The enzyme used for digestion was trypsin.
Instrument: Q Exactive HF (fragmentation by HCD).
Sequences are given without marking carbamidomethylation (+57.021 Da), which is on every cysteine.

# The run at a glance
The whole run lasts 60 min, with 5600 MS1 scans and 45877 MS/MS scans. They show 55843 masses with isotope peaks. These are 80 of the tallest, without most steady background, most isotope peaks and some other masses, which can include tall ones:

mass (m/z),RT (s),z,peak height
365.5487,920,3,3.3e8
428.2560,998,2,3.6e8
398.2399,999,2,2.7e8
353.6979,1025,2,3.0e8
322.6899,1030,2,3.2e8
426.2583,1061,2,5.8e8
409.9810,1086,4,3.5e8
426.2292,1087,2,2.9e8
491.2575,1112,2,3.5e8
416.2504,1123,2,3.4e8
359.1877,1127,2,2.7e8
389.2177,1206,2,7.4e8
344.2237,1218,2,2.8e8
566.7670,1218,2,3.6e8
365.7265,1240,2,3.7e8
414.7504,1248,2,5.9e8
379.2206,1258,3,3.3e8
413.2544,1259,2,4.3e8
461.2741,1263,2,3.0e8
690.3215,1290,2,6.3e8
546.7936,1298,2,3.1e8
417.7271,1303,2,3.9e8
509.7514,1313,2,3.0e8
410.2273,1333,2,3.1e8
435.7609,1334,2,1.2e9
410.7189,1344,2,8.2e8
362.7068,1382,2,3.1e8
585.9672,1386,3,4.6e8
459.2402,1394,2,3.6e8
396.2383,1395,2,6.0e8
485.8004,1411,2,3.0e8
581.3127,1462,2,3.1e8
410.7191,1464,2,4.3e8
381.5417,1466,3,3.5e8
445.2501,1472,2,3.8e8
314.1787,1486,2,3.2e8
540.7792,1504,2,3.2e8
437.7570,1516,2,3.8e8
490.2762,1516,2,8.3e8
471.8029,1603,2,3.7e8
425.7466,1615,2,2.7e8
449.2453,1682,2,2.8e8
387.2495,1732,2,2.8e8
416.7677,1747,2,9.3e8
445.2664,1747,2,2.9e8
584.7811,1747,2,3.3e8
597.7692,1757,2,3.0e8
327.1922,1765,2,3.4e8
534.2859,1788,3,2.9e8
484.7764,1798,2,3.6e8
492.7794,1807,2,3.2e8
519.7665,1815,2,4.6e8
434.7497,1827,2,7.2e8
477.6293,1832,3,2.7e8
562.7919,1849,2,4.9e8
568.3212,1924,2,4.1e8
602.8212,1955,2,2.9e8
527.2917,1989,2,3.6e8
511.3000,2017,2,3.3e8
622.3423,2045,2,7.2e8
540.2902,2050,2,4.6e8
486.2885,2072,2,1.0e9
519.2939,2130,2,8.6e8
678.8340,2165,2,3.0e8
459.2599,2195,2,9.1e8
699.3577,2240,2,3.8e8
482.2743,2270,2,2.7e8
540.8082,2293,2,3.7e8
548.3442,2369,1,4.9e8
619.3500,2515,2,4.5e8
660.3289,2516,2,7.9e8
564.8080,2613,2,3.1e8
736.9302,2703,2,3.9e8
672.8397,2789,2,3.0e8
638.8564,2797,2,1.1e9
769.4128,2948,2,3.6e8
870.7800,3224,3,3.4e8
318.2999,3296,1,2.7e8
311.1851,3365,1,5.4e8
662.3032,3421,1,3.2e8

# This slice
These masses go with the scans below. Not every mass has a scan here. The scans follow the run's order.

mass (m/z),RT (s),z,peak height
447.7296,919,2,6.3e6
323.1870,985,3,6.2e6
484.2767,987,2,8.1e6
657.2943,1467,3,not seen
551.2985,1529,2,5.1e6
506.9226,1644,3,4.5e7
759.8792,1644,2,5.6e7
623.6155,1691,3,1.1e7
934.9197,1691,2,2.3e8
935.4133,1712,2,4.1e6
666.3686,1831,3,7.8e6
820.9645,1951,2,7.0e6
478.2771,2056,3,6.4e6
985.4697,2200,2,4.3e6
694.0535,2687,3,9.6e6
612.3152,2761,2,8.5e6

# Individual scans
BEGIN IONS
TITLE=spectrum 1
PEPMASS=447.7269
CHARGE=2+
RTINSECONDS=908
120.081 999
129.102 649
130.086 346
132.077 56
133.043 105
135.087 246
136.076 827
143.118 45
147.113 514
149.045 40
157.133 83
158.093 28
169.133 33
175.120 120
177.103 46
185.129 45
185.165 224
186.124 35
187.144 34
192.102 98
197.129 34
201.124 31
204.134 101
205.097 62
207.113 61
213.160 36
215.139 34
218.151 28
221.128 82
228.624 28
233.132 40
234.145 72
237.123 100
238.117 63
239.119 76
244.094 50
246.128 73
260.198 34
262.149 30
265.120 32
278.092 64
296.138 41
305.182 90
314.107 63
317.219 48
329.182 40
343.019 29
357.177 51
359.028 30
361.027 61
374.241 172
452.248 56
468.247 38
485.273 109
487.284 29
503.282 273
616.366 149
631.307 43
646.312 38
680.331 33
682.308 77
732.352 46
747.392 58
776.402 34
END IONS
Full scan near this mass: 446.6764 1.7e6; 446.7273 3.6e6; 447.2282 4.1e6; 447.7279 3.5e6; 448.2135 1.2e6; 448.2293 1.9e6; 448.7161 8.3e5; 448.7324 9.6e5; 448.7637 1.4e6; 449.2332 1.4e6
Peak labels: y1 at 147.113, y2 at 204.134, y3 at 305.182, y4 at 452.248, b2 at 205.097, y1-H2O at 129.102, y1-NH3 at 130.086, y2-H2O at 186.124, a2 at 177.103, GTH internal at 296.138, imm. F at 120.081
Ranked matches:
1. FGTHFTGK	90%

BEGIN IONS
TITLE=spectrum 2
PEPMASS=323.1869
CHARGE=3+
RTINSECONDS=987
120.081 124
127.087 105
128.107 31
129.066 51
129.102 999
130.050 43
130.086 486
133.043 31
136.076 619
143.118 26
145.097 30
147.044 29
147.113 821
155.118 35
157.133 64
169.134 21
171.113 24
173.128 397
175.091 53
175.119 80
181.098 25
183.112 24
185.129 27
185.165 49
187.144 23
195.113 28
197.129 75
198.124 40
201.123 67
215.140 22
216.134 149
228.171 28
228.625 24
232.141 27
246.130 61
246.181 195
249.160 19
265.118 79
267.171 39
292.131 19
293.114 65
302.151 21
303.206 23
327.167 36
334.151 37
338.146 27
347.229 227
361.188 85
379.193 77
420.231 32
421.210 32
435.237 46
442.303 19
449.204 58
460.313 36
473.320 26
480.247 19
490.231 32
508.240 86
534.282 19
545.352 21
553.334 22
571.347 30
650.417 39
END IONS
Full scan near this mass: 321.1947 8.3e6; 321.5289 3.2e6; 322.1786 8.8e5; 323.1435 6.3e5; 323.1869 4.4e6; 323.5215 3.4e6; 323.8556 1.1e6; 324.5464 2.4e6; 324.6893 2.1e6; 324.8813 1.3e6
Peak labels: y1 at 147.113, y2 at 246.181, y3 at 347.229, y7 2+ at 420.231, b2 at 216.134, y1-H2O at 129.102, y1-NH3 at 130.086, y2-H2O at 228.171, b2-H2O at 198.124, SL-CO internal at 173.128, SL-H2O internal at 183.112, SL internal at 201.123, YT internal at 265.118, EY internal at 293.114, imm. Y at 136.076
Ranked matches:
1. KSLEYTVK	98%

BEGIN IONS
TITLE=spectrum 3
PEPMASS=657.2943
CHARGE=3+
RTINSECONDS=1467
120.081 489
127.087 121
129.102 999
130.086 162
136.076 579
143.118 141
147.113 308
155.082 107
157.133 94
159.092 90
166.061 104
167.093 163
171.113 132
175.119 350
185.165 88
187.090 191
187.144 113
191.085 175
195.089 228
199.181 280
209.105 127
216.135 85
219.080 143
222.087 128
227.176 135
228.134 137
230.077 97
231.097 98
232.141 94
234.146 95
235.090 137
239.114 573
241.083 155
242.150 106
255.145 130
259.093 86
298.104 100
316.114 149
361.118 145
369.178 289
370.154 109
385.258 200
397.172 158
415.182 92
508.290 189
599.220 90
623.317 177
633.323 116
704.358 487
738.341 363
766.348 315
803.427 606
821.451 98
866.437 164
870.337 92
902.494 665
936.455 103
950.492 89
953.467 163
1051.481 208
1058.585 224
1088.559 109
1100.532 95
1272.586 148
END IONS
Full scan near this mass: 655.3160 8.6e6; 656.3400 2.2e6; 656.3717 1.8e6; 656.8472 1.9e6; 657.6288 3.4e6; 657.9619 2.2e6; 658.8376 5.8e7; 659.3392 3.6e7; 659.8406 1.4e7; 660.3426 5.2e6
Peak labels: y1 at 175.119, y2 at 232.141, y4 at 508.290, y5 at 623.317, y6 at 738.341, y7 at 866.437, y8 at 953.467, y9 at 1100.532, y11 at 1272.586, b2 at 239.114, b3 at 370.154, b5 at 599.220, b8 at 870.337, MND internal at 361.118, imm. F at 120.081, imm. Y at 136.076
Ranked matches:
1. THMNDVGDFSKDDYLGR	99%

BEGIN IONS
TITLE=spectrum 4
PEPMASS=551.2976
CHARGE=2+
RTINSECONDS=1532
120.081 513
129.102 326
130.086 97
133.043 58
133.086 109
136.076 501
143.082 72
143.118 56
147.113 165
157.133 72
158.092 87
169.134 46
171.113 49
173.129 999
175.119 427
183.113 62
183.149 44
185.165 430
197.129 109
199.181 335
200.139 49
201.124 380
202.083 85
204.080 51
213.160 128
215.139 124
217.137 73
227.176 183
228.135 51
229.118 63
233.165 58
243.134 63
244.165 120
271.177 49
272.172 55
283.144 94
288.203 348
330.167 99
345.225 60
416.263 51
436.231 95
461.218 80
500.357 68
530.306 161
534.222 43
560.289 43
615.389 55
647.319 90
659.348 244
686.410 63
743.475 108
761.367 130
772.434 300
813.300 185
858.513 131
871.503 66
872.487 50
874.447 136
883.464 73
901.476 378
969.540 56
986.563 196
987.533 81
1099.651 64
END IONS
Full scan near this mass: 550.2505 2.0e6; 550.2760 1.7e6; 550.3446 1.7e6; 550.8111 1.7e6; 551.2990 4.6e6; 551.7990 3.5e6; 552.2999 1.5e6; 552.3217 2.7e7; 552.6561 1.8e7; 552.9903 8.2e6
Peak labels: y1 at 175.119, y2 at 288.203, y3 at 345.225, y4 at 416.263, y5 at 530.306, y6 at 659.348, y7 at 772.434, y8 at 901.476, b2 at 201.124, b3 at 330.167, y1-NH3 at 158.092, y2-NH3 at 271.177, y8-H2O at 883.464, b2-H2O at 183.113, a2 at 173.129
Ranked matches:
1. SLELENAGLR	99%
Probable co-eluting peptide: LLLNSVGCPK, charge 2, m/z 550.81; its peaks: y1 at 147.113, b2 at 227.176, y2 at 244.165, y4 at 461.218, y5 at 560.289, y6 at 647.319, y7 at 761.367, y8 at 874.447, y9 at 987.533

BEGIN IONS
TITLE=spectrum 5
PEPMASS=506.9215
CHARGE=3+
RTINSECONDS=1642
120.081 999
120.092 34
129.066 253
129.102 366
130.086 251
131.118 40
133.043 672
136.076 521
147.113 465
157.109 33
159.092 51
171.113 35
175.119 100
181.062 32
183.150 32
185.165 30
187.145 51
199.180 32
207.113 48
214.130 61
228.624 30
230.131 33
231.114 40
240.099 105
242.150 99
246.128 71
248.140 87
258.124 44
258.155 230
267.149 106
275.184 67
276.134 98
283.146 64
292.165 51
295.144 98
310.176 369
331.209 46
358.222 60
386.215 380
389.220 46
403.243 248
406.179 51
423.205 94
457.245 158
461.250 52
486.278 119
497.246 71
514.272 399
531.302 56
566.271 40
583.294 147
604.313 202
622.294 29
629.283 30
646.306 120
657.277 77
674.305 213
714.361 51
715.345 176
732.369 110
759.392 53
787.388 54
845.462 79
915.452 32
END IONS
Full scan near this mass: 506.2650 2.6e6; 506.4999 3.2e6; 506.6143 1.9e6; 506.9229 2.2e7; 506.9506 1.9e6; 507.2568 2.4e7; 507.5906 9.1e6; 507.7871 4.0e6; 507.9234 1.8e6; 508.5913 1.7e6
Peak labels: y1 at 147.113, y2 at 310.176, y3 at 457.245, y4 at 604.313, y5 at 732.369, y6 at 845.462, b2 at 258.155, b3 at 386.215, b4 at 514.272, b5 at 674.305, b6 at 787.388, b7 at 915.452, y1-H2O at 129.102, y1-NH3 at 130.086, y2-H2O at 292.165, y5-NH3 at 715.345, b4-NH3 at 497.246, b5-NH3 at 657.277, a3 at 358.222, a4 at 486.278, a5 at 646.306, a6 at 759.392, LQ internal at 242.150, QF-CO internal at 248.140, FF-CO internal at 267.149, QF internal at 276.134, FF internal at 295.144, LQF internal at 389.220, QFF internal at 423.205, imm. F at 120.081, imm. C(cam) at 133.043, imm. Y at 136.076
Ranked matches:
1. RTQQCLQFFYK	99%

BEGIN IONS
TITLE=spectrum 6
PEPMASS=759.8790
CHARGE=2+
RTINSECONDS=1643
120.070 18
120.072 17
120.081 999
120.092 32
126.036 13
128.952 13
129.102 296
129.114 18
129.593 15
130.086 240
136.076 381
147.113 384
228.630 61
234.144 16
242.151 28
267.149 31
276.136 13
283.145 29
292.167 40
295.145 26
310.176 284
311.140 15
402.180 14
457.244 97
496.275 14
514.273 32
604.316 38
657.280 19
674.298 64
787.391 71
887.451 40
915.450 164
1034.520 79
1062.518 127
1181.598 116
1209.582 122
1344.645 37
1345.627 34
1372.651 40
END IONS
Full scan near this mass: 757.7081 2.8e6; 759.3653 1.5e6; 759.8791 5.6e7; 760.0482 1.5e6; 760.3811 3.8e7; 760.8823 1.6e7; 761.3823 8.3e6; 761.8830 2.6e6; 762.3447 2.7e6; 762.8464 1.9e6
The same neutral mass as scan 5, in a different charge state and at about the same time. The peaks in common include that scan's b4, b5, b6, b7, y1, y2, y3 and y4.
Peak labels: y1 at 147.113, y2 at 310.176, y3 at 457.244, y4 at 604.316, b4 at 514.273, b5 at 674.298, b6 at 787.391, b7 at 915.450, b8 at 1062.518, b9 at 1209.582, b10 at 1372.651, y1-H2O at 129.102, y1-NH3 at 130.086, y2-H2O at 292.167, y10-H2O at 1344.645, y10-NH3 at 1345.627, b5-NH3 at 657.280, a1 at 129.114, a7 at 887.451, a8 at 1034.520, LQ internal at 242.151, FF-CO internal at 267.149, QF internal at 276.136, FY-CO internal at 283.145, FF internal at 295.145, FY internal at 311.140, QCL internal at 402.180, imm. F at 120.081, imm. Y at 136.076
Ranked matches:
1. RTQQCLQFFYK	99%

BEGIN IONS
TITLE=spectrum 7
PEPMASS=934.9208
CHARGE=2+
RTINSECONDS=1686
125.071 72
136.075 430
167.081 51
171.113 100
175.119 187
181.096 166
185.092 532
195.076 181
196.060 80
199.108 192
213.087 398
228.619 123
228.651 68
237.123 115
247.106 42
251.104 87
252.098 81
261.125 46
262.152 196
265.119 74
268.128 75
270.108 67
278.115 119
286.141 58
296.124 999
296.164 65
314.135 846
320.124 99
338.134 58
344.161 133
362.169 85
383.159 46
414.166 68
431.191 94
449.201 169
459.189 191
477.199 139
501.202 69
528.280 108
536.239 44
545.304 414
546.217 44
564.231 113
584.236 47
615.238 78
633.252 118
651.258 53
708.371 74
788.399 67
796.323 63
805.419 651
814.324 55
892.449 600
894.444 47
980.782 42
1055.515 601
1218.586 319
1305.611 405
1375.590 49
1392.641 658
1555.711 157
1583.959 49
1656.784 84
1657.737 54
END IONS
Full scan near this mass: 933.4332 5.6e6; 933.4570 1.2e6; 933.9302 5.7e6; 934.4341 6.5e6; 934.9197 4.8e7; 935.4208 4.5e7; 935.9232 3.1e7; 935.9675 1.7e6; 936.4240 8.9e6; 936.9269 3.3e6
Peak labels: y1 at 175.119, y2 at 262.152, y5 at 545.304, y6 at 708.371, y7 at 805.419, y8 at 892.449, y9 at 1055.515, y10 at 1218.586, y11 at 1305.611, y12 at 1392.641, y13 at 1555.711, b2 at 213.087, b3 at 314.135, b4 at 477.199, b5 at 564.231, b6 at 651.258, b7 at 814.324, y5-NH3 at 528.280, y7-NH3 at 788.399, b2-H2O at 195.076, b3-H2O at 296.124, b4-H2O at 459.189, b5-H2O at 546.217, b6-H2O at 633.252, b7-H2O at 796.323, a2 at 185.092, a3 at 286.141, a4 at 449.201, a5 at 536.239, PT-CO internal at 171.113, PT-H2O internal at 181.096, PT internal at 199.108, TY-CO internal at 237.123, TY-H2O internal at 247.106, YS internal at 251.104, PY internal at 261.125, TY internal at 265.119, YSS-H2O internal at 320.124, YSS internal at 338.134, PTY-H2O internal at 344.161, PTY internal at 362.169, SYY internal at 414.166, YSSY internal at 501.202, imm. Y at 136.075
Ranked matches:
1. DPTYSSYYSPYPSVSR	99%

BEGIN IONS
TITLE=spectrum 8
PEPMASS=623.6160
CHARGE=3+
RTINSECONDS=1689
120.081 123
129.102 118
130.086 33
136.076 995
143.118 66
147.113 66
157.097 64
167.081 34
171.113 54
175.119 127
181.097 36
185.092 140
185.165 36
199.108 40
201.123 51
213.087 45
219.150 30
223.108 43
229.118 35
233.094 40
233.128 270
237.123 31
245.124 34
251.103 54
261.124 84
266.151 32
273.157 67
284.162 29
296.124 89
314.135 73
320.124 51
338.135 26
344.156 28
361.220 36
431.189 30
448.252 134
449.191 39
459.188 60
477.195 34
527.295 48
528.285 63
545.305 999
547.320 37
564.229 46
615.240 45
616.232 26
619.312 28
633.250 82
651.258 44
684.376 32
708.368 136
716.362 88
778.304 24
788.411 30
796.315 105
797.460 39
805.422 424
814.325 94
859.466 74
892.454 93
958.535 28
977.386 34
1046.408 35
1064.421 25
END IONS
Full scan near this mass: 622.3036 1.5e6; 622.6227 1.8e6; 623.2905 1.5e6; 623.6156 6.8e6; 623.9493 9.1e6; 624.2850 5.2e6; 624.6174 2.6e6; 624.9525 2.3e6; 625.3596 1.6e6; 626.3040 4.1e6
Same neutral mass as scan 7, in a different charge state and at about the same time. Shared peaks include that scan's b5, b6, b7, y1, y5, y6, y7 and y8.
Peak labels: y1 at 175.119, y3 at 361.220, y4 at 448.252, y5 at 545.305, y5 2+ at 273.157, y6 at 708.368, y7 at 805.422, y8 at 892.454, b2 at 213.087, b3 at 314.135, b4 at 477.195, b5 at 564.229, b6 at 651.258, b7 at 814.325, b8 at 977.386, b9 at 1064.421, y2-NH3 at 245.124, y5-H2O at 527.295, b3-H2O at 296.124, b4-H2O at 459.188, b6-H2O at 633.250, b7-H2O at 796.315, b9-H2O at 1046.408, a2 at 185.092, PT-CO internal at 171.113, PT-H2O internal at 181.097, PT internal at 199.108, YS-CO internal at 223.108, YS-H2O internal at 233.094, PY-CO internal at 233.128, YS internal at 251.103, PY internal at 261.124, PSV-H2O internal at 266.151, PSV internal at 284.162, YSS-H2O internal at 320.124, YSS internal at 338.135, imm. Y at 136.076
Ranked matches:
1. DPTYSSYYSPYPSVSR	99%

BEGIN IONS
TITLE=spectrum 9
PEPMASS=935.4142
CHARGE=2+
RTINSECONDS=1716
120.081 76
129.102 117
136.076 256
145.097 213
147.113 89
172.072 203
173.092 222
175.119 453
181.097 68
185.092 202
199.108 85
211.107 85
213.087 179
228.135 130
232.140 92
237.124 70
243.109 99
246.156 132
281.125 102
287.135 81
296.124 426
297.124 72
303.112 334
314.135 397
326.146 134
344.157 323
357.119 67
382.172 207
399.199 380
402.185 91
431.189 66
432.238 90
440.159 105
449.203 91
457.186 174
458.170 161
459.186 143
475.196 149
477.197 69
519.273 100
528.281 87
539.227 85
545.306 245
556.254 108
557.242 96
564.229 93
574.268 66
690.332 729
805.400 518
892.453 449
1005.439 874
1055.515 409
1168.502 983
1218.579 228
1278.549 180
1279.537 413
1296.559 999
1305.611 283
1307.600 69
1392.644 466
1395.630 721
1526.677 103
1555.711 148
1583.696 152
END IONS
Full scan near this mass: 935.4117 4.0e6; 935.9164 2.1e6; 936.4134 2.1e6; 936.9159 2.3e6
Peak labels: y1 at 175.119, y5 at 545.306, y8 at 892.453, y9 at 1055.515, y10 at 1218.579, y11 at 1305.611, y12 at 1392.644, y13 at 1555.711, b2 at 213.087, b3 at 314.135, b4 at 477.197, b5 at 564.229, y5-NH3 at 528.281, b3-H2O at 296.124, b4-H2O at 459.186, a2 at 185.092, a4 at 449.203, imm. Y at 136.076
Ranked matches:
1. DPTYSSYYSPYPSVSR picked at isotope +1	90%

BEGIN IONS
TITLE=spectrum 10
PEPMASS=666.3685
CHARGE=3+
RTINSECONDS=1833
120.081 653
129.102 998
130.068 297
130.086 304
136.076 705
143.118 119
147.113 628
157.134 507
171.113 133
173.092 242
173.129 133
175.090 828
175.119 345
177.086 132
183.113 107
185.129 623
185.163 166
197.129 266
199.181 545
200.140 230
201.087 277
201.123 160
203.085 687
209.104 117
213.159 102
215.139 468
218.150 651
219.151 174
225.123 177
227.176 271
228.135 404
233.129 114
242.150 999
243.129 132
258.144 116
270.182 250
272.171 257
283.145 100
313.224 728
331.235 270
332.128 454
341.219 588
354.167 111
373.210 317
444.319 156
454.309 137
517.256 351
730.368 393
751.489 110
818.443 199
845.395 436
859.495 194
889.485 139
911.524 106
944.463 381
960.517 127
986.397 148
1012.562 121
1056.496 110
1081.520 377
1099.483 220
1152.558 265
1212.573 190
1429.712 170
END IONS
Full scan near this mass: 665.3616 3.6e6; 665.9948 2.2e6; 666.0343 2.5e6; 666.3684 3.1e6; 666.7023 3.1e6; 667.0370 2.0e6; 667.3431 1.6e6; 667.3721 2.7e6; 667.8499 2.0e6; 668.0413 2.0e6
Peak labels: y1 at 147.113, y2 at 218.150, y3 at 331.235, y4 at 444.319, y7 at 751.489, y9 at 1012.562, y14 at 1429.712, b2 at 185.129, b3 at 242.150, b4 at 341.219, y1-H2O at 129.102, y1-NH3 at 130.086, y2-H2O at 200.140, y2-NH3 at 201.123, y3-H2O at 313.224, a2 at 157.134, AGV internal at 228.135, GVI internal at 270.182
Ranked matches:
1. IAGVILGN[+0.9840]GSTTCHAVIIAK picked at isotope +1	90%

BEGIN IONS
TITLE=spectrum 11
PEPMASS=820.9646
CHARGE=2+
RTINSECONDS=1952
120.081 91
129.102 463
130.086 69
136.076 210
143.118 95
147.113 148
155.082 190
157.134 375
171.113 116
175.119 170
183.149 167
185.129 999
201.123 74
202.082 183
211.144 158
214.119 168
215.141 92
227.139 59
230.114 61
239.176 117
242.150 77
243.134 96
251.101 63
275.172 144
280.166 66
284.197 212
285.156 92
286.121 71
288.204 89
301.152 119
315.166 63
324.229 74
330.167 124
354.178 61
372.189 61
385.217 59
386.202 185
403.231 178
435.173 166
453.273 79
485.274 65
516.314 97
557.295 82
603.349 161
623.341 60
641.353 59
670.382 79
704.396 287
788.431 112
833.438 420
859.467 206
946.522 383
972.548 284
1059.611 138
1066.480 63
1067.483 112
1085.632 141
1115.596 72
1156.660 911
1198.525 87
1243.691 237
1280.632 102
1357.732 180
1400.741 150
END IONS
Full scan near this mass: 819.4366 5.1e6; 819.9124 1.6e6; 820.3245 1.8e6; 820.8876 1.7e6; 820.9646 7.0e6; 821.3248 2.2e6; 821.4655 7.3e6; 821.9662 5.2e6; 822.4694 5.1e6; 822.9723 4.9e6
Peak labels: y1 at 147.113, y3 at 275.172, y4 at 403.231, y5 at 516.314, y6 at 603.349, y7 at 704.396, y8 at 833.438, y9 at 946.522, y10 at 1059.611, y11 at 1156.660, y12 at 1243.691, y13 at 1357.732, b2 at 185.129, b3 at 284.197, b5 at 485.274, y1-H2O at 129.102, y1-NH3 at 130.086, y2-NH3 at 201.123, y4-H2O at 385.217, y4-NH3 at 386.202, a2 at 157.134, AV-CO internal at 143.118, AV internal at 171.113, PL-CO internal at 183.149, NS internal at 202.082, PL internal at 211.144, VN internal at 214.119, LE-CO internal at 215.141, IQ internal at 242.150, LE internal at 243.134, AVN internal at 285.156, VNS internal at 301.152, PLL internal at 324.229, AVNS internal at 372.189, PLLE internal at 453.273, PLLETS internal at 641.353
Ranked matches:
1. IAVNSPLLETSIQGAK	99%

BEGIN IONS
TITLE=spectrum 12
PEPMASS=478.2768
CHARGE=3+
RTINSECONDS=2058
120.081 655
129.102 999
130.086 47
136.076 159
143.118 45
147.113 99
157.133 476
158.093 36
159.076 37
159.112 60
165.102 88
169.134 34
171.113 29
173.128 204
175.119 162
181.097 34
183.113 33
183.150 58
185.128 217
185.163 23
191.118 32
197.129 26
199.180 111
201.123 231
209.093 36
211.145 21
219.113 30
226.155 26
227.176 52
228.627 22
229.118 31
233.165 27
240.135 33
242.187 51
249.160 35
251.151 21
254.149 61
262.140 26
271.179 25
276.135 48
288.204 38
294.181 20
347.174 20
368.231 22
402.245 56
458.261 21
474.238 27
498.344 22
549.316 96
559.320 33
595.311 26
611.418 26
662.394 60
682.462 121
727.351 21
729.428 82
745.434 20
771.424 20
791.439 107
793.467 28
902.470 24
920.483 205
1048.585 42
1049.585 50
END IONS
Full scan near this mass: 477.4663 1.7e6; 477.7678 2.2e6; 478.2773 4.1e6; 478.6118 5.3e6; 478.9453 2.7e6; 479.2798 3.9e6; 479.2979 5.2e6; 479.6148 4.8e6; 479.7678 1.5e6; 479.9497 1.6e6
Peak labels: y1 at 175.119, y2 at 288.204, y3 at 402.245, y4 at 549.316, y5 at 662.394, y6 at 791.439, y7 at 920.483, y8 at 1048.585, b2 at 185.128, b7 at 771.424, y1-NH3 at 158.093, y2-NH3 at 271.179, y7-H2O at 902.470, b3-H2O at 254.149, a2 at 157.133, AS internal at 159.076, SL-CO internal at 173.128, SL-H2O internal at 183.113, SL internal at 201.123, LK internal at 242.187, SLKE internal at 458.261, imm. F at 120.081, y8 isotope at 1049.585
Ranked matches:
1. LASLKEELFNLR	99%

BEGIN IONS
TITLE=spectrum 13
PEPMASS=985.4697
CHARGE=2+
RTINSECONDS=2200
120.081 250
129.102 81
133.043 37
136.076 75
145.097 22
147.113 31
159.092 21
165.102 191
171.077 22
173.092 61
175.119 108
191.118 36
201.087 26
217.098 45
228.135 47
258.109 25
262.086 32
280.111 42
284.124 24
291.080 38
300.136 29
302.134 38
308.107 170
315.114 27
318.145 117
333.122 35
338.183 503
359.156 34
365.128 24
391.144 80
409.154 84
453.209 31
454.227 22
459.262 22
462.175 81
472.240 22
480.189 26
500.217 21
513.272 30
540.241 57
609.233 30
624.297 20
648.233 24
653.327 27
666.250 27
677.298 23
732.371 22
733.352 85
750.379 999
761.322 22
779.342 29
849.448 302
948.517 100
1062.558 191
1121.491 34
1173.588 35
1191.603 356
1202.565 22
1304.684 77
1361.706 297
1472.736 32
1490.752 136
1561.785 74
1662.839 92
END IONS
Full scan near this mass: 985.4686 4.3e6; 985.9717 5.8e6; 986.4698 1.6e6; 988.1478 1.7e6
Peak labels: y1 at 175.119, y2 at 338.183, y3 at 453.209, y4 at 540.241, y5 at 653.327, y6 at 750.379, y7 at 849.448, y8 at 948.517, y9 at 1062.558, y10 at 1191.603, y11 at 1304.684, y12 at 1361.706, y13 at 1490.752, y14 at 1561.785, y15 at 1662.839, b2 at 308.107, b3 at 409.154, b4 at 480.189, b5 at 609.233, b6 at 666.250, b7 at 779.342, b10 at 1121.491, y6-H2O at 732.371, y6-NH3 at 733.352, y10-H2O at 1173.588, y13-H2O at 1472.736, b3-H2O at 391.144, b7-H2O at 761.322, a2 at 280.111, TA-CO internal at 145.097, TA internal at 173.092, AE internal at 201.087, AEG internal at 258.109, CT internal at 262.086, TAE-H2O internal at 284.124, TAE internal at 302.134, CTA-H2O internal at 315.114, CTA internal at 333.122, TAEG internal at 359.156, imm. F at 120.081, imm. C(cam) at 133.043, imm. Y at 136.076
Ranked matches:
1. FCTAEGIENVVPLSDYR	99%

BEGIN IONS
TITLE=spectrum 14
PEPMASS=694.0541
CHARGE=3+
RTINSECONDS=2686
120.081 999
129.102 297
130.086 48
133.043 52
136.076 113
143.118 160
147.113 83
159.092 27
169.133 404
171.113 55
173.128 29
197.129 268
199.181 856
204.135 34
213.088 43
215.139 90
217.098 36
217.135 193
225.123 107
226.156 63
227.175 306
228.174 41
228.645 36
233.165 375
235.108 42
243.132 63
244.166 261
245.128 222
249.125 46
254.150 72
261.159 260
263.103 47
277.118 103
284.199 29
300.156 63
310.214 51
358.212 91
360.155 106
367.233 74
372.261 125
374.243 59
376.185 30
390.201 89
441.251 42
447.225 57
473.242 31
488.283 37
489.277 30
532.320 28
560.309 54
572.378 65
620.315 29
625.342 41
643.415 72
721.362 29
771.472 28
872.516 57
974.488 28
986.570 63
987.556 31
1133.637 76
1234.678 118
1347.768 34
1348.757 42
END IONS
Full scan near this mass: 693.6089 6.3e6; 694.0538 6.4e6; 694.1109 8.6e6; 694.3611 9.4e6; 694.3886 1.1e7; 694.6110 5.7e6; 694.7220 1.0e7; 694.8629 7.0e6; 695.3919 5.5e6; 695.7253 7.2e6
Peak labels: y1 at 147.113, y2 at 244.166, y3 at 372.261, y5 at 572.378, y6 at 643.415, y7 at 771.472, y8 at 872.516, y9 at 986.570, y10 at 1133.637, y11 at 1234.678, y12 at 1347.768, b2 at 227.175, b3 at 374.243, y1-H2O at 129.102, y1-NH3 at 130.086, y2-H2O at 226.156, a2 at 199.181, LT-H2O internal at 197.129, DP internal at 213.088, LT internal at 215.139, PF-CO internal at 217.135, LF-CO internal at 233.165, FD-CO internal at 235.108, PF internal at 245.128, TF internal at 249.125, LF internal at 261.159, FD internal at 263.103, PFL internal at 358.212, FDP internal at 360.155, LFD internal at 376.185, LFDP internal at 473.242, imm. F at 120.081
Ranked matches:
1. LLFDPFLTFNTQATVKPK	99%

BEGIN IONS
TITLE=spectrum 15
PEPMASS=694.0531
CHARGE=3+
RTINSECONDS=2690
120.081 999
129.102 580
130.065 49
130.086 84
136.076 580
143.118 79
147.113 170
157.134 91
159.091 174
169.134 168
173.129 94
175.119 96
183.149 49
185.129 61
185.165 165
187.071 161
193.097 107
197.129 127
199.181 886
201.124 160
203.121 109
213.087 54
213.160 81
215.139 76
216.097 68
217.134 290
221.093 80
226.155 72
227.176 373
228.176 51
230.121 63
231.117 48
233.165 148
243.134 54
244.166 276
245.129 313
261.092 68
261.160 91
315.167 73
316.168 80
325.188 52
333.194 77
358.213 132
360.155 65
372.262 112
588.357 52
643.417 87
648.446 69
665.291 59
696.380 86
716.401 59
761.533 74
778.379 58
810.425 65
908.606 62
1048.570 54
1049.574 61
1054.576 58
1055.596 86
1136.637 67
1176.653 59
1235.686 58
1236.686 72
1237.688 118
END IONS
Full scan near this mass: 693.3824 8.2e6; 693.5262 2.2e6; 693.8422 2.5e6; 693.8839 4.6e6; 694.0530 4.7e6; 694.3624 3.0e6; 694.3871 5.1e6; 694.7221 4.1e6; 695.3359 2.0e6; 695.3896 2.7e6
Same precursor as scan 14 and at about the same time. Shared peaks include scan 14's b2, y1, y2, y3 and y6.
Peak labels: y1 at 147.113, y2 at 244.166, y3 at 372.262, y6 at 643.417, b2 at 227.176, y1-H2O at 129.102, y1-NH3 at 130.086, y2-H2O at 226.155, a2 at 199.181, PFL internal at 358.213, FDP internal at 360.155, imm. F at 120.081
Ranked matches:
1. LLFDPFLTFNTQATVKPK	90%

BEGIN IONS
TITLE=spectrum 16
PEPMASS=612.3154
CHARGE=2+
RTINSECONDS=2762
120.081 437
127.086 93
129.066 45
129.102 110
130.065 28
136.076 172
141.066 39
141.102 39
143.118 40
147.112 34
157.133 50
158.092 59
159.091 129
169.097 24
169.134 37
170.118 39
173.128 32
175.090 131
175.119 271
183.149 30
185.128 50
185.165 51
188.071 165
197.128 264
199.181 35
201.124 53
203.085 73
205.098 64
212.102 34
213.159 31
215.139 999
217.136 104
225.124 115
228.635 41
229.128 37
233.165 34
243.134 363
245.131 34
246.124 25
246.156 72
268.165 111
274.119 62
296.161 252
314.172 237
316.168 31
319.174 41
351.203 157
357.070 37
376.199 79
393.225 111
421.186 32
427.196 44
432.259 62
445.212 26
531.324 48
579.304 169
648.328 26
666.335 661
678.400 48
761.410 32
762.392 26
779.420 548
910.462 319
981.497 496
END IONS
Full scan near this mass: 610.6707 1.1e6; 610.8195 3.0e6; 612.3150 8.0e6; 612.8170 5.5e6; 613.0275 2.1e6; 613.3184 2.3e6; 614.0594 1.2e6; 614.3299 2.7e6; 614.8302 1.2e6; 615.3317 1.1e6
Peak labels: y1 at 175.119, y2 at 246.156, y3 at 393.225, y4 at 579.304, y5 at 666.335, y6 at 779.420, y7 at 910.462, y8 at 981.497, b2 at 243.134, b3 at 314.172, b4 at 445.212, y1-NH3 at 158.092, y2-NH3 at 229.128, y3-NH3 at 376.199, y5-H2O at 648.328, y6-H2O at 761.410, y6-NH3 at 762.392, b2-H2O at 225.124, b3-H2O at 296.161, b4-H2O at 427.196, a2 at 215.139, LA-CO internal at 157.133, LS-CO internal at 173.128, AM-CO internal at 175.090, LA internal at 185.128, LS internal at 201.124, AM internal at 203.085, ML-CO internal at 217.136, ML internal at 245.131, SW-CO internal at 246.124, SW internal at 274.119, LAM internal at 316.168, SWF internal at 421.186, imm. F at 120.081, imm. W at 159.091
Ranked matches:
1. ELAMLSWFAR	65%
2. ELAMISWFAR	30%
Leucine and isoleucine cannot be told apart here.

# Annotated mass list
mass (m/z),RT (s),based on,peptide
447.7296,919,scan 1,FGTHFTGK
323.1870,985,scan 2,KSLEYTVK
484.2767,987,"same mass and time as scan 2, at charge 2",KSLEYTVK
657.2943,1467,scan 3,THMNDVGDFSKDDYLGR
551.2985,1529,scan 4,SLELENAGLR
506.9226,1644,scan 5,RTQQCLQFFYK
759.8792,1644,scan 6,RTQQCLQFFYK
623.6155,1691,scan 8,DPTYSSYYSPYPSVSR
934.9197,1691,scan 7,DPTYSSYYSPYPSVSR
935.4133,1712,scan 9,DPTYSSYYSPYPSVSR picked at isotope +1
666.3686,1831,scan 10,IAGVILGN[+0.9840]GSTTCHAVIIAK picked at isotope +1
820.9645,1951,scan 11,IAVNSPLLETSIQGAK
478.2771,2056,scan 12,LASLKEELFNLR
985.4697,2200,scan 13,FCTAEGIENVVPLSDYR
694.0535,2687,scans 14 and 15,LLFDPFLTFNTQATVKPK
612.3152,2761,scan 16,ELAMLSWFAR (I or L uncertain)